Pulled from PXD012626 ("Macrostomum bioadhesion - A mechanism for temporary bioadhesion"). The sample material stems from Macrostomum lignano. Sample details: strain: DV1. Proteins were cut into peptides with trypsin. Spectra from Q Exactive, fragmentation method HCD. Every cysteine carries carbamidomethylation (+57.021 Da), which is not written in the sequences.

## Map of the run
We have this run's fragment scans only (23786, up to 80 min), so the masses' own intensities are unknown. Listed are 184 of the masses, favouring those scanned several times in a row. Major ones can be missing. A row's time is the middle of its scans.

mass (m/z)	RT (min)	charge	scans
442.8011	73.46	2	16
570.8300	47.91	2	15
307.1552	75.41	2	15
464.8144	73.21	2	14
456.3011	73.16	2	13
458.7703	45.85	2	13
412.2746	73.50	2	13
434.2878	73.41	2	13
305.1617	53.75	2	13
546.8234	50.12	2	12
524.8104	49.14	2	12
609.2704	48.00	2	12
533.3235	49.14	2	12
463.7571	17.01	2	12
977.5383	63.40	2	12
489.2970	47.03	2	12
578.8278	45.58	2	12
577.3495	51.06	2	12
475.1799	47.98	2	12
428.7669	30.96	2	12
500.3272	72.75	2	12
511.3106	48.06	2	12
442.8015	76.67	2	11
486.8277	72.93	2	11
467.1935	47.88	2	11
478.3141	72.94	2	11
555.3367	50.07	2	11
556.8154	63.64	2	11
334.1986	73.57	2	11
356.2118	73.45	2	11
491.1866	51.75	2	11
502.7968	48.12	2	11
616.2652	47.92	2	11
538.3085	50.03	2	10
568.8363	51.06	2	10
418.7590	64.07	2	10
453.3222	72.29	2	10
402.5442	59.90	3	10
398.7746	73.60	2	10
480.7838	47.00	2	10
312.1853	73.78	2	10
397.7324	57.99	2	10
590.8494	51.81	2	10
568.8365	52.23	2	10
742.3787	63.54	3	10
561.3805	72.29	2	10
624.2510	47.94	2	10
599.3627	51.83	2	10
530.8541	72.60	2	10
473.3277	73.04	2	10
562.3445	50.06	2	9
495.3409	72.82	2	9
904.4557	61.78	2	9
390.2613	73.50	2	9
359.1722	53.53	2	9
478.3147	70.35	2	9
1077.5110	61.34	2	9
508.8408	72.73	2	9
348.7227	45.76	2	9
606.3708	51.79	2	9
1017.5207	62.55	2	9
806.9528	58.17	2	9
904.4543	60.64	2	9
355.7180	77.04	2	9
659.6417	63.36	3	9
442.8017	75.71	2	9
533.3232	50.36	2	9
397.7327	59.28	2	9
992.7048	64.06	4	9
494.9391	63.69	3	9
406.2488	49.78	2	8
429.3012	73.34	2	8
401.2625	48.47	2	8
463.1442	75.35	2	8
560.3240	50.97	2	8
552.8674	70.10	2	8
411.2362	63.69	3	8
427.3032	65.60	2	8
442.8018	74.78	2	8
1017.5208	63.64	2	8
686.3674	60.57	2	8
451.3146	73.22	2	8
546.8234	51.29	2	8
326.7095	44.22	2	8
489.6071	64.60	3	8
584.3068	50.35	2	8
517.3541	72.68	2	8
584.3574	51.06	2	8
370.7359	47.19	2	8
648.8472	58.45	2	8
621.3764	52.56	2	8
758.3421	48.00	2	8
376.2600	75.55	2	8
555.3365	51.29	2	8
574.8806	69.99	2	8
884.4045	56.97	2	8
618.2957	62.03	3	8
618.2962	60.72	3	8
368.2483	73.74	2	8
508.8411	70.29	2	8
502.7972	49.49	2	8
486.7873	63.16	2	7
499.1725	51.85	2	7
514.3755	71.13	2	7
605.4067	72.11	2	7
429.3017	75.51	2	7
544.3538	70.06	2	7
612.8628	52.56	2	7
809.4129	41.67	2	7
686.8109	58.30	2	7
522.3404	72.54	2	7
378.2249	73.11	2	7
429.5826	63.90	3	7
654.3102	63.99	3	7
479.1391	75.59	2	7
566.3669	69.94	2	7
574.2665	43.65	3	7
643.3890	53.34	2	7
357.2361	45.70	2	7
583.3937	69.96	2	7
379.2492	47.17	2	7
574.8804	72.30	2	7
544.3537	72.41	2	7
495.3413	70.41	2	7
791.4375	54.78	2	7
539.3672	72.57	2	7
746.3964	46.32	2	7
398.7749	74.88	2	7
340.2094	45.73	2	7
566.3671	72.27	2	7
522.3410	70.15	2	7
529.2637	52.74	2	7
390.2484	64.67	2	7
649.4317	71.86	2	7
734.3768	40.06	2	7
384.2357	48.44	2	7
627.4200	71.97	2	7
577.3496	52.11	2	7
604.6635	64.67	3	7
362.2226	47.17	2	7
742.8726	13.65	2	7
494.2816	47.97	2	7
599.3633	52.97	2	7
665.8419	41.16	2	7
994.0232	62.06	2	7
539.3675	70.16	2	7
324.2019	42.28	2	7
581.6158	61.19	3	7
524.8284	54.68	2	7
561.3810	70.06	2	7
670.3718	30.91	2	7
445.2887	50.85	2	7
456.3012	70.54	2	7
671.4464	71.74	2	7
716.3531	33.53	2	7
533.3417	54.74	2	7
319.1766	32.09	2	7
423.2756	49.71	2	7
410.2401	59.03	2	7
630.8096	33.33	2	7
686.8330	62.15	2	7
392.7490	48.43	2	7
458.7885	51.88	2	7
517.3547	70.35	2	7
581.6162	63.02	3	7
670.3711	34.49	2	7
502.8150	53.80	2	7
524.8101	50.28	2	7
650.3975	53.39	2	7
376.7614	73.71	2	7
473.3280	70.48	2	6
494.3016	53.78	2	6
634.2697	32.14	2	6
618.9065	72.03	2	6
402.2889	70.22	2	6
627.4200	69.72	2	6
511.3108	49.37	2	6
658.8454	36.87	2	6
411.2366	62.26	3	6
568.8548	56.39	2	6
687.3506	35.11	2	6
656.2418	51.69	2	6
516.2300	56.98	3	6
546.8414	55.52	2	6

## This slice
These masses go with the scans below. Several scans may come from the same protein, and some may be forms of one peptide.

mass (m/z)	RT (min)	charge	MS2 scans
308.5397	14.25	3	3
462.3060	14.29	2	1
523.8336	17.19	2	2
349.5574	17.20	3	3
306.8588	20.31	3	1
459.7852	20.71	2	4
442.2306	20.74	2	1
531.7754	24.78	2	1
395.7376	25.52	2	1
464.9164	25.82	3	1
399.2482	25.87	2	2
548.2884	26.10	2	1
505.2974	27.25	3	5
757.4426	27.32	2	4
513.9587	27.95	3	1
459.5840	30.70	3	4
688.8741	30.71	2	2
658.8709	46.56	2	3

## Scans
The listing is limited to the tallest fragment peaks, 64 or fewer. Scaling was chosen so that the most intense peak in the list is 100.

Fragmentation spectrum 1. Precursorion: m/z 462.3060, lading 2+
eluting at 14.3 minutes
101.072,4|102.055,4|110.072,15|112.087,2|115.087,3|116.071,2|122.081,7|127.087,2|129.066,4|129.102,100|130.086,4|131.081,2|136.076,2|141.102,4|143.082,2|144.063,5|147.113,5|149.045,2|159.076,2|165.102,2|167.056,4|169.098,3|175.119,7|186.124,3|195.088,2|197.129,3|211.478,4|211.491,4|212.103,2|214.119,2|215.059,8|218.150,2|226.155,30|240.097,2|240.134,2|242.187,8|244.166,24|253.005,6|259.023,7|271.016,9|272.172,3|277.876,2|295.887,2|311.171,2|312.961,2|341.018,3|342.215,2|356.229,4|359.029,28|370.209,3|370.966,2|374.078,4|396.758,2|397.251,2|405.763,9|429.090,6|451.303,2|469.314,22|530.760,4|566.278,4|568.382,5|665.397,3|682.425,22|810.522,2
Fragment matches: y1 = 147.113, y2 = 244.166, y4 = 469.314, y5 = 568.382, y6 = 682.425, y7 = 810.522, y7++ = 405.763, b2 = 242.187, b3 = 356.229, y1-H2O = 129.102, y1-NH3 = 130.086, y2-H2O = 226.155, y4-H2O = 451.303, y6-NH3 = 665.397, y7-NH3++ = 397.251, internal NVP = 311.171, internal KNV = 342.215
Best match: LKNVPKPK
Match confidence: secure
From: Large ribosomal subunit protein uL1 (A0A1I8HH08)

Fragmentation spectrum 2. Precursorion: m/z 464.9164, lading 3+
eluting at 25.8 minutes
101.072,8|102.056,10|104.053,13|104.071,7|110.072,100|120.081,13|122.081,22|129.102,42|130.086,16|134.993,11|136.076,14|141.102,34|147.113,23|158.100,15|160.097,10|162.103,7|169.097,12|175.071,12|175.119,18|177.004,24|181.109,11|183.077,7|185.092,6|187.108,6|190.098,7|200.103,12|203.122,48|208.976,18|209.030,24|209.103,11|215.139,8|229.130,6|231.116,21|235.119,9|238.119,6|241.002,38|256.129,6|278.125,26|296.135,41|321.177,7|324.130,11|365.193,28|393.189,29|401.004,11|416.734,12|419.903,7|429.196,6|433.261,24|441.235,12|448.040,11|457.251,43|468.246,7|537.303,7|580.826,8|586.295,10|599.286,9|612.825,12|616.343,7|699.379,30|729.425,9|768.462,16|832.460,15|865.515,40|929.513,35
Fragment matches: y1 = 147.113, y7 = 832.460, y7++ = 416.734, y8 = 929.513, y11++ = 612.825, y12+++ = 441.235, b2 = 169.097, b3 = 256.129, y1-H2O = 129.102, y1-NH3 = 130.086, y7-CH4SO = 768.462, y8-CH4SO = 865.515, y11-CH4SO++ = 580.826, b3-H2O = 238.119, a2 = 141.102, internal SAH-H2O = 278.125, internal SAH = 296.135, internal PSAH = 393.189, internal PPTLQ = 537.303, imm Q = 101.072, imm M = 104.053, imm H = 110.072
Best match: APSAHPPTLQM(ox)VK
Match confidence: probable
From: H15 domain-containing protein (BOX15_Mlig032874g2, A0A267F665)

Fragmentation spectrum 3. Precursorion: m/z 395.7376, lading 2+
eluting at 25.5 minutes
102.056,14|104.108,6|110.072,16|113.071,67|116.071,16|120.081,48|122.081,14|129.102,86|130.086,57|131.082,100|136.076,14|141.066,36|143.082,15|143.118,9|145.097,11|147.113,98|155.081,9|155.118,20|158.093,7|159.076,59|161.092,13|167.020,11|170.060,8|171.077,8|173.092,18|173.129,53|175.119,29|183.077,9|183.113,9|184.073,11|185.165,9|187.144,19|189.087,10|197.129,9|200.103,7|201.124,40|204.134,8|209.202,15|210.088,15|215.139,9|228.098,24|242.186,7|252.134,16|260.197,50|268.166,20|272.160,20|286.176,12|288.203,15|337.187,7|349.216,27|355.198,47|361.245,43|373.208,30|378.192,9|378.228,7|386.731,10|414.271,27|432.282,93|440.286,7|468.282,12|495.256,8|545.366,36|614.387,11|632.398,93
Fragment matches: y1 = 147.113, y2 = 260.197, y3 = 361.245, y4 = 432.282, y5 = 545.366, y6 = 632.398, b2 = 159.076, y1-H2O = 129.102, y1-NH3 = 130.086, y2-H2O = 242.186, y4-H2O = 414.271, y6-H2O = 614.387, b2-H2O = 141.066, b3-H2O = 228.098, a2 = 131.082, prec-H2O++ = 386.731, internal AT-CO = 145.097, internal AT-H2O = 155.081, internal TS-CO = 161.092, internal TS-H2O = 171.077, internal AT = 173.092, internal SL-CO = 173.129, internal SL-H2O = 183.113, internal TI-CO = 187.144, internal TS = 189.087, internal TI-H2O = 197.129, internal SL = 201.124, internal TI = 215.139, internal LAT-H2O = 268.166, internal SLA = 272.160, internal LAT = 286.176, internal TSLA = 373.208
Best match: GTSLATIK
Match confidence: secure
From: H15 domain-containing protein (BOX15_Mlig032874g2, A0A267F665)

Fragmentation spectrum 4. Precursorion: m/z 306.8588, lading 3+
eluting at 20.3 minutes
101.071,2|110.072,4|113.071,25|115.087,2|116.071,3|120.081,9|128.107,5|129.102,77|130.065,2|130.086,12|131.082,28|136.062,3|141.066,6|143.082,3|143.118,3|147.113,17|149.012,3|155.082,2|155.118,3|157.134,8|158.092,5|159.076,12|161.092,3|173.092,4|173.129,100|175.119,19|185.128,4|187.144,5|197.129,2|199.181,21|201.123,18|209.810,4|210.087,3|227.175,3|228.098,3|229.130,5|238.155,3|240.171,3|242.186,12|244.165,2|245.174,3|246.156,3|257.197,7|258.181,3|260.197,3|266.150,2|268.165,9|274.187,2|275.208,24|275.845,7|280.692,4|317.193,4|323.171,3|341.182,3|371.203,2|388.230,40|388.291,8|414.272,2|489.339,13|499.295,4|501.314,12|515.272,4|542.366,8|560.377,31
Relative to scan 3, this peptide measures about 128.09 Da heavier. Shared peaks include that scan's b2 and y1. Moved by the same mass: scan 3's y2 to 388.291 (y3 here), y3 to 489.339 (y4 here), y4 to 560.377 (y5 here).
Fragment matches: y1 = 147.113, y2 = 275.208, y3 = 388.291, y4 = 489.339, y4++ = 245.174, y5 = 560.377, y5++ = 280.692, b2 = 159.076, y1-H2O = 129.102, y1-NH3 = 130.086, y2-H2O = 257.197, y2-NH3 = 258.181, y5-H2O = 542.366, b2-H2O = 141.066, b3-H2O = 228.098, b4-H2O = 341.182, a2 = 131.082, internal ATIK = 414.272
Best match: GTSLATIKK
Match confidence: secure
From: H15 domain-containing protein (BOX15_Mlig032874g2, A0A267F665)

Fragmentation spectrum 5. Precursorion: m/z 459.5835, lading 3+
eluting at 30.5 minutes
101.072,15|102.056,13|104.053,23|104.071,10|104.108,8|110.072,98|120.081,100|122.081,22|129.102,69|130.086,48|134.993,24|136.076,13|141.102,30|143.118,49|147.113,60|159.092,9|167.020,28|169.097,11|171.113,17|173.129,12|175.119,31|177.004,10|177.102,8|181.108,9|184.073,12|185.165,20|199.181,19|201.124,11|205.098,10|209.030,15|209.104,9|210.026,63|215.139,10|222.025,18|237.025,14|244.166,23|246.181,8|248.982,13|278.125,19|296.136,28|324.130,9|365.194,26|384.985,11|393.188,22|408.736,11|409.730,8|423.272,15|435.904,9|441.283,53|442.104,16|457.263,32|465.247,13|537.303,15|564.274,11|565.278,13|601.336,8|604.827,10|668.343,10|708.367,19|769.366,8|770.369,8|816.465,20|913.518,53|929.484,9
Compared with scan 2, this peptide measures about 16.00 Da lighter. Recurring here: that scan's b2 and y1. Shifted by that mass, divided by the ion's charge: that scan's y7 to 816.465, y7++ to 408.736, y8 to 913.518, y11++ to 604.827, y12+++ to 435.904.
Fragment matches: y1 = 147.113, y2 = 246.181, y7 = 816.465, y7++ = 408.736, y8 = 913.518, y8++ = 457.263, y11++ = 604.827, y12+++ = 435.904, b2 = 169.097, y1-H2O = 129.102, y1-NH3 = 130.086, y5-NH3 = 601.336, a2 = 141.102, internal SAH-H2O = 278.125, internal SAH = 296.136, internal PSAH = 393.188, internal PPTLQ = 537.303, internal PPTLQM = 668.343, imm Q = 101.072, imm M = 104.053, imm H = 110.072
Best match: APSAHPPTLQMVK
Match confidence: probable
From: H15 domain-containing protein (BOX15_Mlig032874g2, A0A267F665)

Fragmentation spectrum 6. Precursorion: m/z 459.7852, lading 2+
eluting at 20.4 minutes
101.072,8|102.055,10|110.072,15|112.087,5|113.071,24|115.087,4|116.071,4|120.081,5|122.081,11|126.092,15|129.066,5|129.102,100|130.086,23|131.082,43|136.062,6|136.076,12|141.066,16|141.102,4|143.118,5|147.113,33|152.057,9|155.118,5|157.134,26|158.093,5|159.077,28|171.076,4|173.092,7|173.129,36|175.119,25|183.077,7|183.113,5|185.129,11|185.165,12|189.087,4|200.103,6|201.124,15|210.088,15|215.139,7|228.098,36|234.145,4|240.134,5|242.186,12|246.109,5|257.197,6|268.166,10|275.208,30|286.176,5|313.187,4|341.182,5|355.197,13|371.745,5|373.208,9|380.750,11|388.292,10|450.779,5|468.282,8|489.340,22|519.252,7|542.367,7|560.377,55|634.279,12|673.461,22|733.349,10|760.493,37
Same neutral mass as scan 4, at another charge and at about the same time. Recurring here: scan 4's b2, y1, y2, y3, y4 and y5.
Fragment matches: y1 = 147.113, y2 = 275.208, y3 = 388.292, y4 = 489.340, y5 = 560.377, y6 = 673.461, y7 = 760.493, y7++ = 380.750, b2 = 159.077, b3 = 246.109, y1-H2O = 129.102, y1-NH3 = 130.086, y2-H2O = 257.197, y5-H2O = 542.367, y7-H2O++ = 371.745, b2-H2O = 141.066, b3-H2O = 228.098, b4-H2O = 341.182, a2 = 131.082, prec-H2O++ = 450.779, internal LA-CO = 157.134, internal TS-H2O = 171.076, internal AT = 173.092, internal SL-CO = 173.129, internal SL-H2O = 183.113, internal LA = 185.129, internal TS = 189.087, internal SL = 201.124, internal TI = 215.139, internal IK = 242.186, internal LAT-H2O = 268.166, internal LAT = 286.176, internal TSLA = 373.208
Best match: GTSLATIKK
Match confidence: secure
From: H15 domain-containing protein (BOX15_Mlig032874g2, A0A267F665)

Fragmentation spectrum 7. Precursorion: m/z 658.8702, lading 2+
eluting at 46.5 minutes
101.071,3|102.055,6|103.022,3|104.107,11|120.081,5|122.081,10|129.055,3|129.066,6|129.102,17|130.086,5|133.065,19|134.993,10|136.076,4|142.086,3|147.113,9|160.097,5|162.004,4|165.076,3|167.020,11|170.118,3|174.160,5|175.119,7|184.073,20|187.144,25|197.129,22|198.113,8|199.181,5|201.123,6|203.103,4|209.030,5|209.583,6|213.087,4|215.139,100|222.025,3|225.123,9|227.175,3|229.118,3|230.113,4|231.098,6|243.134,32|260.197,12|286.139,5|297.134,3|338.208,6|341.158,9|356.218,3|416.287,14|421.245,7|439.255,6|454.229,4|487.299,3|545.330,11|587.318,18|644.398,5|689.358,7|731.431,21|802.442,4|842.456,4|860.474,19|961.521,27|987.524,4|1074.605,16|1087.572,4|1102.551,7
Fragment matches: y1 = 147.113, y2 = 260.197, y4 = 416.287, y5 = 545.330, y6 = 644.398, y7 = 731.431, y8 = 860.474, y9 = 961.521, y10 = 1074.605, b2 = 243.134, b3 = 356.218, y1-H2O = 129.102, y1-NH3 = 130.086, y8-H2O = 842.456, b2-H2O = 225.123, b3-H2O = 338.208, b4-H2O = 439.255, a1 = 102.055, a2 = 215.139, internal IL-CO = 199.181, internal VE-CO = 201.123, internal TE-CO = 203.103, internal TE-H2O = 213.087, internal IL = 227.175, internal VE = 229.118, internal TE = 231.098, internal VEG = 286.139
Best match: EILTESVEGVLK
Match confidence: secure
From: Large ribosomal subunit protein uL1 (A0A1I8HH08)

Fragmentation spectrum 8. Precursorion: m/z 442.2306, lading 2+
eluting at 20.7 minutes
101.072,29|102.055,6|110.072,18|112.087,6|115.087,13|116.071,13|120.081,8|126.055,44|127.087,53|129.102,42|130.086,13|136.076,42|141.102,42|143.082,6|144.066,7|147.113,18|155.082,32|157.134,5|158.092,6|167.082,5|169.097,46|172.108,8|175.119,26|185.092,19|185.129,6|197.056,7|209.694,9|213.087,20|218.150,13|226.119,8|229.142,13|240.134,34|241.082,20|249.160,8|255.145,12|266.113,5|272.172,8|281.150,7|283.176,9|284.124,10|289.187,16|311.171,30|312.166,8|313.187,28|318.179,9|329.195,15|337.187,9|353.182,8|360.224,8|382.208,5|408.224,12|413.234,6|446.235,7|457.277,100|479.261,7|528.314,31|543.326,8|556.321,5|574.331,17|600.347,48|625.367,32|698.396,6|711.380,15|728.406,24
Fragment matches: y1 = 147.113, y2 = 218.150, y3 = 289.187, y4 = 360.224, y5 = 457.277, y5++ = 229.142, y6 = 528.314, y7 = 625.367, y7++ = 313.187, b1 = 144.066, y1-H2O = 129.102, y1-NH3 = 130.086, b2-H2O = 241.082, a1 = 116.071, internal APA = 240.134, internal DPA = 284.124, internal APAA = 311.171, internal PAPA = 337.187, internal PAPAA = 408.224, internal PAPAAA = 479.261
Best match: (ac)-TDPAPAAAK
Match confidence: secure
From: H15 domain-containing protein (BOX15_Mlig032874g2, A0A267F665)

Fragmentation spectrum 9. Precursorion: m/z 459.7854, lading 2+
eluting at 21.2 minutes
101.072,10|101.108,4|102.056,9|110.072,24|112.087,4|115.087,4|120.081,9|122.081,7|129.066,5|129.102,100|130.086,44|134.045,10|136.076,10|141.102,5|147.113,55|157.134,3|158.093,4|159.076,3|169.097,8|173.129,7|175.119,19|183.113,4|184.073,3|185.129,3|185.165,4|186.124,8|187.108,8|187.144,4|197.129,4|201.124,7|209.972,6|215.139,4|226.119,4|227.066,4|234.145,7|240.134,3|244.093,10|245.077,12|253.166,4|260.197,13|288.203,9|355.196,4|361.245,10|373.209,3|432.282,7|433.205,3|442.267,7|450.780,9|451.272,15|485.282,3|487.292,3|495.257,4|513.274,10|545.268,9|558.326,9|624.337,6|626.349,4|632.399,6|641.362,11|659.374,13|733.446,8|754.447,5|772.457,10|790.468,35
Compared with scan 3, this peptide measures about 128.10 Da heavier. Recurring here: scan 3's y1, y2, y3, y4 and y6.
Fragment matches: y1 = 147.113, y2 = 260.197, y3 = 361.245, y4 = 432.282, y6 = 632.399, y7 = 733.446, y8 = 790.468, b2 = 186.124, b5 = 487.292, b6 = 558.326, b7 = 659.374, b8 = 772.457, y1-H2O = 129.102, y1-NH3 = 130.086, b2-NH3 = 169.097, b7-H2O = 641.362, b8-H2O = 754.447, a1 = 101.108, prec-H2O++ = 450.780, prec-NH3++ = 451.272, internal LA-CO = 157.134, internal GT = 159.076, internal SL-CO = 173.129, internal SL-H2O = 183.113, internal LA = 185.129, internal TI-CO = 187.144, internal TI-H2O = 197.129, internal SL = 201.124, internal TI = 215.139, internal TSLA = 373.209
Best match: KGTSLATIK
Match confidence: secure
From: H15 domain-containing protein (BOX15_Mlig032874g2, A0A267F665)

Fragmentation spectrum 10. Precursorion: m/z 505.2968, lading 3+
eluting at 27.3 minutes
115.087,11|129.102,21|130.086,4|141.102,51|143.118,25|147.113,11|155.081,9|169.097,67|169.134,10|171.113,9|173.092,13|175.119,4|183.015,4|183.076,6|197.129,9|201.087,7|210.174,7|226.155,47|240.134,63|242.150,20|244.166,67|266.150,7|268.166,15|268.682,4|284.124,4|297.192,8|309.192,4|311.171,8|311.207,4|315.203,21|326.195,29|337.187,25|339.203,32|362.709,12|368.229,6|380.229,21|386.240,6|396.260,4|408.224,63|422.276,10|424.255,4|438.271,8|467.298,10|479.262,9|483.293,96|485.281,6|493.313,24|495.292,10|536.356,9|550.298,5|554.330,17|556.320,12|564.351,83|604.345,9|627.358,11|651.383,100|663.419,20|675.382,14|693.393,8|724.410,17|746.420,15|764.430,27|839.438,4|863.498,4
Fragment matches: y1 = 147.113, y2 = 244.166, y3 = 315.203, y4 = 386.240, y5 = 483.293, y5++ = 242.150, y6 = 554.330, y7 = 651.383, y7++ = 326.195, b2 = 201.087, b7 = 693.393, b8 = 764.430, b9 = 863.498, y1-H2O = 129.102, y1-NH3 = 130.086, y2-H2O = 226.155, y3-H2O = 297.192, y4-H2O = 368.229, b2-H2O = 183.076, b4-H2O = 408.224, b6-H2O = 604.345, b7-H2O = 675.382, b8-H2O = 746.420, a2 = 173.092, internal AP-CO = 141.102, internal VA-CO = 143.118, internal AP = 169.097, internal PV-CO = 169.134, internal VA = 171.113, internal PV = 197.129, internal APA = 240.134, internal PAP = 266.150, internal PVA = 268.166, internal APAA = 311.171, internal PAPA = 337.187, internal PVAA = 339.203, internal KPVA = 396.260, internal PKPV = 422.276, internal PVAAV = 438.271, internal PKPVA = 493.313, internal PKPVAA = 564.351
Best match: EAPKPVAAVPAPAAPK
Match confidence: secure
From: a variant or close relative of H15 domain-containing protein (BOX15_Mlig032874g2, A0A267F665)

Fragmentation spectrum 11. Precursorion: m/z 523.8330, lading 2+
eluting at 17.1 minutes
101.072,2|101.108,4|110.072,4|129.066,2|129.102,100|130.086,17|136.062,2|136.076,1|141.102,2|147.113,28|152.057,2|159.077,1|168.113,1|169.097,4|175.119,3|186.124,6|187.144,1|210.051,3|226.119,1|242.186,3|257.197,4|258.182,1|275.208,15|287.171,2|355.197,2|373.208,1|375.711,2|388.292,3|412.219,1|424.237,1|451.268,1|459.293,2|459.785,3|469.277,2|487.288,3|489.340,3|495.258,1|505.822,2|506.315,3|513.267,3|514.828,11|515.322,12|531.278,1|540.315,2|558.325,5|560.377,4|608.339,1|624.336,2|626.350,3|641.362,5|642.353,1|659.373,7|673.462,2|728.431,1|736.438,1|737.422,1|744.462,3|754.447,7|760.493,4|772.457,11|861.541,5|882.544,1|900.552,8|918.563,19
Compared with scan 9, the neutral mass is about 128.10 Da heavier. The peaks in common include scan 9's b2, b5, b6, b7, b8 and y1. Moved by the same mass: scan 9's y2 to 388.292 (y3 here), y3 to 489.340 (y4 here), y4 to 560.377 (y5 here), y6 to 760.493 (y7 here), y7 to 861.541 (y8 here).
Fragment matches: y1 = 147.113, y2 = 275.208, y3 = 388.292, y4 = 489.340, y5 = 560.377, y6 = 673.462, y7 = 760.493, y8 = 861.541, y9 = 918.563, y9++ = 459.785, b2 = 186.124, b3 = 287.171, b5 = 487.288, b6 = 558.325, b7 = 659.373, b8 = 772.457, b9 = 900.552, y1-H2O = 129.102, y1-NH3 = 130.086, y2-H2O = 257.197, y2-NH3 = 258.182, y9-NH3++ = 451.268, b2-H2O = 168.113, b2-NH3 = 169.097, b5-H2O = 469.277, b6-H2O = 540.315, b7-H2O = 641.362, b8-H2O = 754.447, b9-H2O = 882.544, a1 = 101.108, a5 = 459.293, a8 = 744.462, prec-H2O++ = 514.828, prec-NH3++ = 515.322, internal GT = 159.077, internal IK = 242.186, internal TSLA = 373.208
Best match: KGTSLATIKK
Match confidence: secure
From: H15 domain-containing protein (BOX15_Mlig032874g2, A0A267F665)

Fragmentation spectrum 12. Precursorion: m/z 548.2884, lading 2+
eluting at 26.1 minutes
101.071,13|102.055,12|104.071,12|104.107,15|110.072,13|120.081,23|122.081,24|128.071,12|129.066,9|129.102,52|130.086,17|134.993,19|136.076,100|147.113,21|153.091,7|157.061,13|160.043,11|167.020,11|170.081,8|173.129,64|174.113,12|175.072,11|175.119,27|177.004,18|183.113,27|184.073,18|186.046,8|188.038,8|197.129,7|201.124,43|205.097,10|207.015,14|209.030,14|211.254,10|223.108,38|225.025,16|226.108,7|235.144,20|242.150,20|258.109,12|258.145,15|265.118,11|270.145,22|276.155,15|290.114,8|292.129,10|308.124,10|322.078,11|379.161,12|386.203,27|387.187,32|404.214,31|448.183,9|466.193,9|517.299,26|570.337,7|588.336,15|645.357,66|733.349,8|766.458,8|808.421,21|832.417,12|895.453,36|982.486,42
Fragment matches: y1 = 147.113, y2 = 276.155, y3 = 404.214, y4 = 517.299, y5 = 588.336, y6 = 645.357, y7 = 808.421, y8 = 895.453, y9 = 982.486, b2 = 201.124, y1-H2O = 129.102, y1-NH3 = 130.086, y2-H2O = 258.145, y3-H2O = 386.203, y3-NH3 = 387.187, b2-H2O = 183.113, b3-H2O = 270.145, a2 = 173.129, internal GA = 129.066, internal SS-H2O = 157.061, internal SS = 175.072, internal IQ = 242.150, internal QE = 258.109, internal SYG-H2O = 290.114, internal YGA = 292.129, internal SYG = 308.124, internal SYGA = 379.161, imm Q = 101.071, imm E = 102.055, imm Y = 136.076
Best match: ISSYGAIQEK
Match confidence: secure
From: Very long-chain specific acyl-CoA dehydrogenase, mitochondrial (A0A1I8FXE1)

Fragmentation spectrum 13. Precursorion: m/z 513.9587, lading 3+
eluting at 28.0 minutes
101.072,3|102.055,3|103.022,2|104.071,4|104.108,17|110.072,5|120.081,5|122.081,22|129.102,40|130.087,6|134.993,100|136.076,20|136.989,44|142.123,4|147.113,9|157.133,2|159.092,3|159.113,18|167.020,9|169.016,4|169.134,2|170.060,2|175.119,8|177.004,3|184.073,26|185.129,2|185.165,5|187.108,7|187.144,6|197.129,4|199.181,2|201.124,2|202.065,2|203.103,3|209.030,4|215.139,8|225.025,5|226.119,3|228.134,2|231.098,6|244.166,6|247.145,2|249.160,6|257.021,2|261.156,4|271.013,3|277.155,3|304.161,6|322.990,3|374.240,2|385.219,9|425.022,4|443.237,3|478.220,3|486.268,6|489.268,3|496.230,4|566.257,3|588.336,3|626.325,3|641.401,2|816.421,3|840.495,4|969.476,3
Fragment matches: y1 = 147.113, y2 = 261.156, y3 = 374.240, y4 = 489.268, y5 = 588.336, y1-H2O = 129.102, y1-NH3 = 130.087, imm Y = 136.076
Best match: KYIAANYKVDINK
Match confidence: probable
From: H15 domain-containing protein (BOX15_Mlig032874g2, A0A267F665)

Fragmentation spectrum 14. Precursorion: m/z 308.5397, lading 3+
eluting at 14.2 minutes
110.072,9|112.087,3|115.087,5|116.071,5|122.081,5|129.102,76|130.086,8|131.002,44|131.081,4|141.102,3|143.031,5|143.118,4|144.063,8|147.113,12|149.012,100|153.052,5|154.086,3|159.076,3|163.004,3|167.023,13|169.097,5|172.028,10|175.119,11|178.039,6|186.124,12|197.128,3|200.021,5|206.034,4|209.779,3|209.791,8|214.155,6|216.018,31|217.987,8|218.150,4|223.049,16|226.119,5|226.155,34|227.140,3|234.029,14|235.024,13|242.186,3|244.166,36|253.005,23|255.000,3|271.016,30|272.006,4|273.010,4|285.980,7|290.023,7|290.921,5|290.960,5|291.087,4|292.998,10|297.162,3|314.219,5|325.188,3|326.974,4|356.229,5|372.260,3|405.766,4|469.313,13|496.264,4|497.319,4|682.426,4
Same neutral mass as scan 1, in a different charge state and at about the same time. Recurring here: that scan's b2, b3, y1, y2, y4, y6 and y7++.
Fragment matches: y1 = 147.113, y2 = 244.166, y3 = 372.260, y4 = 469.313, y6 = 682.426, y7++ = 405.766, b2 = 242.186, b3 = 356.229, y1-H2O = 129.102, y1-NH3 = 130.086, y2-H2O = 226.155, y2-NH3 = 227.140
Best match: LKNVPKPK
Match confidence: probable
From: Large ribosomal subunit protein uL1 (A0A1I8HH08)

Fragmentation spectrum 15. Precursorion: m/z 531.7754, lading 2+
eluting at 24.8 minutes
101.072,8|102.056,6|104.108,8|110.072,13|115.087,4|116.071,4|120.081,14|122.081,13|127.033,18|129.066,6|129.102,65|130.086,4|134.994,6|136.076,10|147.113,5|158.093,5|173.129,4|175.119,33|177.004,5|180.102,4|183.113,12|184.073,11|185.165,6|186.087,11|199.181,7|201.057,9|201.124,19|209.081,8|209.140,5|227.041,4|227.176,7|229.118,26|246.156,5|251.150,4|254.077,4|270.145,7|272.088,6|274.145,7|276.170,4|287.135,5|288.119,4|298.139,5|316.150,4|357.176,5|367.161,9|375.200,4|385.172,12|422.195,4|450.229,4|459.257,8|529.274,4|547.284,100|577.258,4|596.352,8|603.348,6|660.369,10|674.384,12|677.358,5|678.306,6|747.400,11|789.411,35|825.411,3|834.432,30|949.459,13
Fragment matches: y1 = 175.119, y2 = 276.170, y4 = 450.229, y5 = 547.284, y5++ = 274.145, y6 = 660.369, y7 = 747.400, y8 = 834.432, y9 = 949.459, b2 = 229.118, b3 = 316.150, y1-NH3 = 158.093, y5-H2O = 529.274, b3-H2O = 298.139, b4-H2O = 385.172, a2 = 201.124
Best match: LDSSLPSSTR
Match confidence: secure
From: Metalloendopeptidase (A0A1I8HCC5)

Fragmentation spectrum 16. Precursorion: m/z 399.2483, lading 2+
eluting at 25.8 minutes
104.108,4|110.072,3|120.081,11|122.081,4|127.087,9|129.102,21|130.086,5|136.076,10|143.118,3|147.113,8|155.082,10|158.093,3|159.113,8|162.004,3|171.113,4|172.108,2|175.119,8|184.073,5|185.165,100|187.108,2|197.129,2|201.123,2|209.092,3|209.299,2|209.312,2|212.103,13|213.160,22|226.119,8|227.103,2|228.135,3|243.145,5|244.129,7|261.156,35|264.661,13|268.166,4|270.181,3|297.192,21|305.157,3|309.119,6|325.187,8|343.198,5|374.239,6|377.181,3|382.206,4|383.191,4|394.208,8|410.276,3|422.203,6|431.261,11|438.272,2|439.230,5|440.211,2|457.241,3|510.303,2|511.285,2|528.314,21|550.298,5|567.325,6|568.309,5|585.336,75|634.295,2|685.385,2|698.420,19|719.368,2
Fragment matches: y1 = 147.113, y2 = 261.156, y3 = 374.239, y4 = 431.261, y5 = 528.314, y5++ = 264.661, y6 = 585.336, y7 = 698.420, b2 = 213.160, b3 = 270.181, y1-H2O = 129.102, y1-NH3 = 130.086, y2-H2O = 243.145, y2-NH3 = 244.129, y5-NH3 = 511.285, y6-NH3 = 568.309, a2 = 185.165, internal GP-CO = 127.087, internal LG-CO = 143.118, internal GP = 155.082, internal LG = 171.113, internal GPG = 212.103, internal LN = 228.135, internal LGP = 268.166, internal LGPG = 325.187, internal PGLN = 382.206
Best match: VLGPGLNK
Match confidence: secure
From: Large ribosomal subunit protein uL1 (A0A1I8HH08)

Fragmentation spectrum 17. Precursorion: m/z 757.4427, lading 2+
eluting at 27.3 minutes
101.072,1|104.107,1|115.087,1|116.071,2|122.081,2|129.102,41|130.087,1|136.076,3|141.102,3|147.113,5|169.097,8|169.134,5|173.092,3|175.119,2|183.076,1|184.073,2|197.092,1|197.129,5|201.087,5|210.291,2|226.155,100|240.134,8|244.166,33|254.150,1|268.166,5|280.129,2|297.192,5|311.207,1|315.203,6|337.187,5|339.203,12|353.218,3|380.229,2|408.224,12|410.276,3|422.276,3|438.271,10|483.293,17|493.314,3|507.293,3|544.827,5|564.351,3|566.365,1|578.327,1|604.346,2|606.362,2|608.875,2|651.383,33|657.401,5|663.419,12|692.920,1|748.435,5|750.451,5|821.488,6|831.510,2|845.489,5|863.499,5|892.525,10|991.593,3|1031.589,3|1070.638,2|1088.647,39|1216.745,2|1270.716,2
Same neutral mass as scan 10, in a different charge state and at about the same time. Recurring here: scan 10's b2, b9, y1, y2, y3, y5 and y7.
Fragment matches: y1 = 147.113, y2 = 244.166, y3 = 315.203, y5 = 483.293, y7 = 651.383, y8 = 750.451, y9 = 821.488, y10 = 892.525, y11 = 991.593, y12 = 1088.647, y12++ = 544.827, y13 = 1216.745, y13++ = 608.875, y14++ = 657.401, y15++ = 692.920, b2 = 201.087, b9 = 863.499, b11 = 1031.589, b14 = 1270.716, y1-H2O = 129.102, y1-NH3 = 130.087, y2-H2O = 226.155, y3-H2O = 297.192, b2-H2O = 183.076, b3-H2O = 280.129, b4-H2O = 408.224, b6-H2O = 604.346, b9-H2O = 845.489, b11-H2O++ = 507.293, a2 = 173.092, prec-H2O++ = 748.435, internal AP-CO = 141.102, internal AP = 169.097, internal PV-CO = 169.134, internal PV = 197.129, internal APA = 240.134, internal PVA = 268.166, internal PAPA = 337.187, internal PVAA = 339.203, internal PKPV = 422.276, internal PVAAV = 438.271, internal PKPVA = 493.314, internal PKPVAA = 564.351
Best match: EAPKPVAAVPAPAAPK
Match confidence: secure
From: a variant or close relative of H15 domain-containing protein (BOX15_Mlig032874g2, A0A267F665)

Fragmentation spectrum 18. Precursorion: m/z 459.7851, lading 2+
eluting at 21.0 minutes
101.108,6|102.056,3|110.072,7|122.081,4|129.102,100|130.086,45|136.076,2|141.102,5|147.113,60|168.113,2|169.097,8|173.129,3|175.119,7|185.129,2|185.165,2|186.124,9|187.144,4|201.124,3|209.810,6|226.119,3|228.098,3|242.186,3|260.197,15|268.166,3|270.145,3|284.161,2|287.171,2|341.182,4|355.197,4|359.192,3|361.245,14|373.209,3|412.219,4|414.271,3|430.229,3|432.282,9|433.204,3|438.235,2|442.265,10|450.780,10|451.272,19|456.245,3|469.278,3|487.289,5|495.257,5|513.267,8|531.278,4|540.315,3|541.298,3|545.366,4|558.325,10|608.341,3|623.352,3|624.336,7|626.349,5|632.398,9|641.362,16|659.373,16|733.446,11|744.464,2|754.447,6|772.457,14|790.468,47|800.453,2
Same precursor as scan 9 and at about the same time. Recurring here: that scan's b8, y1, y2, y3, y4, y6, y7 and y8.
Fragment matches: y1 = 147.113, y2 = 260.197, y3 = 361.245, y4 = 432.282, y5 = 545.366, y6 = 632.398, y7 = 733.446, y8 = 790.468, b2 = 186.124, b3 = 287.171, b5 = 487.289, b6 = 558.325, b7 = 659.373, b8 = 772.457, y1-H2O = 129.102, y1-NH3 = 130.086, y2-H2O = 242.186, y4-H2O = 414.271, b2-H2O = 168.113, b2-NH3 = 169.097, b3-NH3 = 270.145, b5-H2O = 469.278, b6-H2O = 540.315, b6-NH3 = 541.298, b7-H2O = 641.362, b8-H2O = 754.447, a1 = 101.108, a8 = 744.464, prec-H2O++ = 450.780, prec-NH3++ = 451.272, internal SL-CO = 173.129, internal LA = 185.129, internal SL = 201.124, internal GTSL = 359.192, internal TSLA = 373.209
Best match: KGTSLATIK
Match confidence: secure
From: H15 domain-containing protein (BOX15_Mlig032874g2, A0A267F665)

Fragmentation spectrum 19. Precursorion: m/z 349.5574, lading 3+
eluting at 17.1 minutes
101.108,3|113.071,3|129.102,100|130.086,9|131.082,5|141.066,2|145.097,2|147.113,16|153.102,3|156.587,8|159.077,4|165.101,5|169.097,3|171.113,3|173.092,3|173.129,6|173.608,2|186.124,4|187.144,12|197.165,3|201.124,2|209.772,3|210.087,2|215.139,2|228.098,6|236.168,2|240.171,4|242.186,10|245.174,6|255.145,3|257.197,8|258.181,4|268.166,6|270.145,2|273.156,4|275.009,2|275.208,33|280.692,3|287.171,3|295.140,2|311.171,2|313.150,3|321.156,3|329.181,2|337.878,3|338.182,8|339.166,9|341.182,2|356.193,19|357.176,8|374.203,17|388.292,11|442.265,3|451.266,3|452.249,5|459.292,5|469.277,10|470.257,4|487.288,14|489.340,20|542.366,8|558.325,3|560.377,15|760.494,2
The same neutral mass as scan 11, in a different charge state and at about the same time. The peaks in common include scan 11's b5, b6, y1, y2, y3, y4, y5 and y7.
Fragment matches: y1 = 147.113, y2 = 275.208, y3 = 388.292, y4 = 489.340, y4++ = 245.174, y5 = 560.377, y5++ = 280.692, y7 = 760.494, b2 = 186.124, b3 = 287.171, b4 = 374.203, b5 = 487.288, b6 = 558.325, y1-H2O = 129.102, y1-NH3 = 130.086, y2-H2O = 257.197, y2-NH3 = 258.181, y4-H2O++ = 236.168, y5-H2O = 542.366, b2-NH3 = 169.097, b3-NH3 = 270.145, b4-H2O = 356.193, b4-NH3 = 357.176, b5-H2O = 469.277, b5-NH3 = 470.257, b9-NH3++ = 442.265, a1 = 101.108, a5 = 459.292, internal GT-CO = 131.082, internal GT-H2O = 141.066, internal AT-CO = 145.097, internal GT = 159.077, internal AT = 173.092, internal SL-CO = 173.129, internal TI-CO = 187.144, internal SL = 201.124, internal TI = 215.139, internal IK = 242.186
Best match: KGTSLATIKK
Match confidence: secure
From: H15 domain-containing protein (BOX15_Mlig032874g2, A0A267F665)

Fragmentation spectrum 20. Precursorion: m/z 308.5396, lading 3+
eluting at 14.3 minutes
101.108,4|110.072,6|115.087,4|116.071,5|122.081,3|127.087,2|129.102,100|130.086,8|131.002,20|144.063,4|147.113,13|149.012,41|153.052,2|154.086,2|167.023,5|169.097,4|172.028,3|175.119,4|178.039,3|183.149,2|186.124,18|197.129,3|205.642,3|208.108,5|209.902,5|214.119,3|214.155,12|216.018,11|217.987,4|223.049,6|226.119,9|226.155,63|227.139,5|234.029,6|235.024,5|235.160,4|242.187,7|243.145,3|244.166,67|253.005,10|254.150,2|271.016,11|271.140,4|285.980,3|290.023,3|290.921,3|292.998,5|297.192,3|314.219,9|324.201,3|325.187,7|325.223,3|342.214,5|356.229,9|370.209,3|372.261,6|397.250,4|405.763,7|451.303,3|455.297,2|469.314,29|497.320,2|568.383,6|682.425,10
Same precursor as scan 14 and at about the same time. The peaks in common include that scan's b2, b3, y1, y2, y3, y4, y6 and y7++.
Fragment matches: y1 = 147.113, y2 = 244.166, y3 = 372.261, y4 = 469.314, y4++ = 235.160, y5 = 568.383, y6 = 682.425, y7++ = 405.763, b2 = 242.187, b3 = 356.229, b4 = 455.297, y1-H2O = 129.102, y1-NH3 = 130.086, y2-H2O = 226.155, y2-NH3 = 227.139, y4-H2O = 451.303, y7-NH3++ = 397.250, internal VPK = 325.223, internal KNV = 342.214, imm K = 101.108
Best match: LKNVPKPK
Match confidence: secure
From: Large ribosomal subunit protein uL1 (A0A1I8HH08)

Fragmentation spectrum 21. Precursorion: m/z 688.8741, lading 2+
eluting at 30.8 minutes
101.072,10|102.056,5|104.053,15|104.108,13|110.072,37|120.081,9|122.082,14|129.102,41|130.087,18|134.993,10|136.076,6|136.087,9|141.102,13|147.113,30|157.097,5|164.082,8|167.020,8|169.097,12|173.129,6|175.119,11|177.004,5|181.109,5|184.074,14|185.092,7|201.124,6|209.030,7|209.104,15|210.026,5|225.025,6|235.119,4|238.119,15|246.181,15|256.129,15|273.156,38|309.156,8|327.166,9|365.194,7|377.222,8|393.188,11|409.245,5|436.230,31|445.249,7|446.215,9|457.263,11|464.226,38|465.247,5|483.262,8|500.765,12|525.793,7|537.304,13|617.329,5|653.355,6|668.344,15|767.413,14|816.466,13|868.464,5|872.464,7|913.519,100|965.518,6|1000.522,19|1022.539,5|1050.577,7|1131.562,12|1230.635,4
Same neutral mass as scan 5, at another charge and at about the same time. The peaks in common include that scan's b2, y1, y2, y7, y8 and y8++.
Fragment matches: y1 = 147.113, y2 = 246.181, y3 = 377.222, y7 = 816.466, y8 = 913.519, y8++ = 457.263, y9 = 1050.577, y9++ = 525.793, y12++ = 653.355, b2 = 169.097, b3 = 256.129, b4 = 327.166, b5 = 464.226, b9 = 872.464, b10 = 1000.522, b10++ = 500.765, b11 = 1131.562, b12 = 1230.635, y1-H2O = 129.102, y1-NH3 = 130.087, b3-H2O = 238.119, b4-H2O = 309.156, b5-H2O = 446.215, a2 = 141.102, a5 = 436.230, internal PS-CO = 157.097, internal AH-CO = 181.109, internal PS = 185.092, internal AH = 209.104, internal HP = 235.119, internal PSAH = 393.188, internal PPTL = 409.245, internal PPTLQ = 537.304, internal PPTLQM = 668.344, imm Q = 101.072, imm M = 104.053, imm H = 110.072
Best match: APSAHPPTLQMVK
Match confidence: secure
From: H15 domain-containing protein (BOX15_Mlig032874g2, A0A267F665)

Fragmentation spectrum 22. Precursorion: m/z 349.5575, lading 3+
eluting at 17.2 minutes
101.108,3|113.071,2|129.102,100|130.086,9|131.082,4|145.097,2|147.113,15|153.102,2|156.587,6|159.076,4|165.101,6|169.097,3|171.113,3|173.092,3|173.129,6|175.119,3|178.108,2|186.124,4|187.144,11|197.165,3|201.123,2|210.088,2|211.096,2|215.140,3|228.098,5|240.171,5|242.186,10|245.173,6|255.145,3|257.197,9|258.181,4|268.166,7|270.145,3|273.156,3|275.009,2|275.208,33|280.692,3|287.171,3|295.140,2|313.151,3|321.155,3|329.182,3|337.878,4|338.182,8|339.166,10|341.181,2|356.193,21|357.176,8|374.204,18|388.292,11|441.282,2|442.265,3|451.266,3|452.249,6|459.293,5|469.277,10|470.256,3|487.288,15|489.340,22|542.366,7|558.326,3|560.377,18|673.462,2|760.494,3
Same precursor as scan 19 and at about the same time. The peaks in common include that scan's y1, y2, y3, y4, y4++, y5, y5++ and y7.
Fragment matches: y1 = 147.113, y2 = 275.208, y3 = 388.292, y4 = 489.340, y4++ = 245.173, y5 = 560.377, y5++ = 280.692, y6 = 673.462, y7 = 760.494, b2 = 186.124, b3 = 287.171, b4 = 374.204, b5 = 487.288, b6 = 558.326, y1-H2O = 129.102, y1-NH3 = 130.086, y2-H2O = 257.197, y2-NH3 = 258.181, y5-H2O = 542.366, b2-NH3 = 169.097, b3-NH3 = 270.145, b4-H2O = 356.193, b4-NH3 = 357.176, b5-H2O = 469.277, b9-NH3++ = 442.265, a1 = 101.108, a5 = 459.293, internal GT-CO = 131.082, internal AT-CO = 145.097, internal GT = 159.076, internal AT = 173.092, internal SL-CO = 173.129, internal TI-CO = 187.144, internal SL = 201.123, internal TI = 215.140, internal IK = 242.186
Best match: KGTSLATIKK
Match confidence: secure
From: H15 domain-containing protein (BOX15_Mlig032874g2, A0A267F665)

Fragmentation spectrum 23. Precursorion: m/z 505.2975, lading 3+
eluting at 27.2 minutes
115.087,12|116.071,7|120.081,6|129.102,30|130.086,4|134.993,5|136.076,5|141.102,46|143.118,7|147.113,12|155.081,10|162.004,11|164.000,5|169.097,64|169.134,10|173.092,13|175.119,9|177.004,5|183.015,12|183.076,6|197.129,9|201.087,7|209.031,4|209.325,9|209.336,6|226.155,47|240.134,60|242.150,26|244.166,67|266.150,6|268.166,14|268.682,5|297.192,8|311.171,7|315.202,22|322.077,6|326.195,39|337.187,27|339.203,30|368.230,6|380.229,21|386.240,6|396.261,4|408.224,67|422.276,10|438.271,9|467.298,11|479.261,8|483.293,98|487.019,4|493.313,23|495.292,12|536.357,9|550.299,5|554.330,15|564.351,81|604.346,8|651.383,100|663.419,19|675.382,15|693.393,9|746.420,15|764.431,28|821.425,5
Same neutral mass as scan 17, in a different charge state and at about the same time. The peaks in common include that scan's b2, y1, y2, y3, y5 and y7.
Fragment matches: y1 = 147.113, y2 = 244.166, y3 = 315.202, y4 = 386.240, y5 = 483.293, y5++ = 242.150, y6 = 554.330, y7 = 651.383, y7++ = 326.195, b2 = 201.087, b7 = 693.393, b8 = 764.431, y1-H2O = 129.102, y1-NH3 = 130.086, y2-H2O = 226.155, y3-H2O = 297.192, y4-H2O = 368.230, b2-H2O = 183.076, b4-H2O = 408.224, b6-H2O = 604.346, b7-H2O = 675.382, b8-H2O = 746.420, a2 = 173.092, internal AP-CO = 141.102, internal AP = 169.097, internal PV-CO = 169.134, internal PV = 197.129, internal APA = 240.134, internal PAP = 266.150, internal PVA = 268.166, internal APAA = 311.171, internal PAPA = 337.187, internal PVAA = 339.203, internal KPVA = 396.261, internal PKPV = 422.276, internal PVAAV = 438.271, internal PKPVA = 493.313, internal PKPVAA = 564.351
Best match: EAPKPVAAVPAPAAPK
Match confidence: secure
From: a variant or close relative of H15 domain-containing protein (BOX15_Mlig032874g2, A0A267F665)

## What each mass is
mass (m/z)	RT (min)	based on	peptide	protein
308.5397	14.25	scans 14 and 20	LKNVPKPK	Large ribosomal subunit protein uL1 (A0A1I8HH08)
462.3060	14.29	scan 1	LKNVPKPK	Large ribosomal subunit protein uL1 (A0A1I8HH08)
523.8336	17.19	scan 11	KGTSLATIKK	H15 domain-containing protein (A0A267F665)
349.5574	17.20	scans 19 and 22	KGTSLATIKK	H15 domain-containing protein (A0A267F665)
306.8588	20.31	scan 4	GTSLATIKK	H15 domain-containing protein (A0A267F665)
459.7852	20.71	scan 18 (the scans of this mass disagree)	KGTSLATIK	H15 domain-containing protein (A0A267F665)
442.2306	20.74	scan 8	(ac)-TDPAPAAAK	H15 domain-containing protein (A0A267F665)
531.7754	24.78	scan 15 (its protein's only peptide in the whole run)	LDSSLPSSTR	Metalloendopeptidase (A0A1I8HCC5) (rests on one peptide)
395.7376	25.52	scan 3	GTSLATIK	H15 domain-containing protein (A0A267F665)
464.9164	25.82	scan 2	APSAHPPTLQM(ox)VK	H15 domain-containing protein (A0A267F665)
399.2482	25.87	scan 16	VLGPGLNK	Large ribosomal subunit protein uL1 (A0A1I8HH08)
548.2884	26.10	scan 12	ISSYGAIQEK	Very long-chain specific acyl-CoA dehydrogenase, mitochondrial (A0A1I8FXE1)
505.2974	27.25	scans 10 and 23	EAPKPVAAVPAPAAPK	a variant or close relative of H15 domain-containing protein (A0A267F665)
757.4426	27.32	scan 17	EAPKPVAAVPAPAAPK	a variant or close relative of H15 domain-containing protein (A0A267F665)
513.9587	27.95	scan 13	KYIAANYKVDINK	H15 domain-containing protein (A0A267F665)
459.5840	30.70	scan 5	APSAHPPTLQMVK	H15 domain-containing protein (A0A267F665)
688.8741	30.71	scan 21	APSAHPPTLQMVK	H15 domain-containing protein (A0A267F665)
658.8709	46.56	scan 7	EILTESVEGVLK	Large ribosomal subunit protein uL1 (A0A1I8HH08)

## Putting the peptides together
- Scans 1, 7, 14, 16 and 20: 3 peptides of Large ribosomal subunit protein uL1 (A0A1I8HH08). These scans cover residues 2078-2089, 2125-2132 and 2193-2200 of its 2901 residues.
- Scans 2, 3, 4, 5, 6, 8, 9, 10, 11, 13, 17, 18, 19, 21, 22 and 23: 8 peptides of H15 domain-containing protein (BOX15_Mlig032874g2, A0A267F665) or of its close relatives.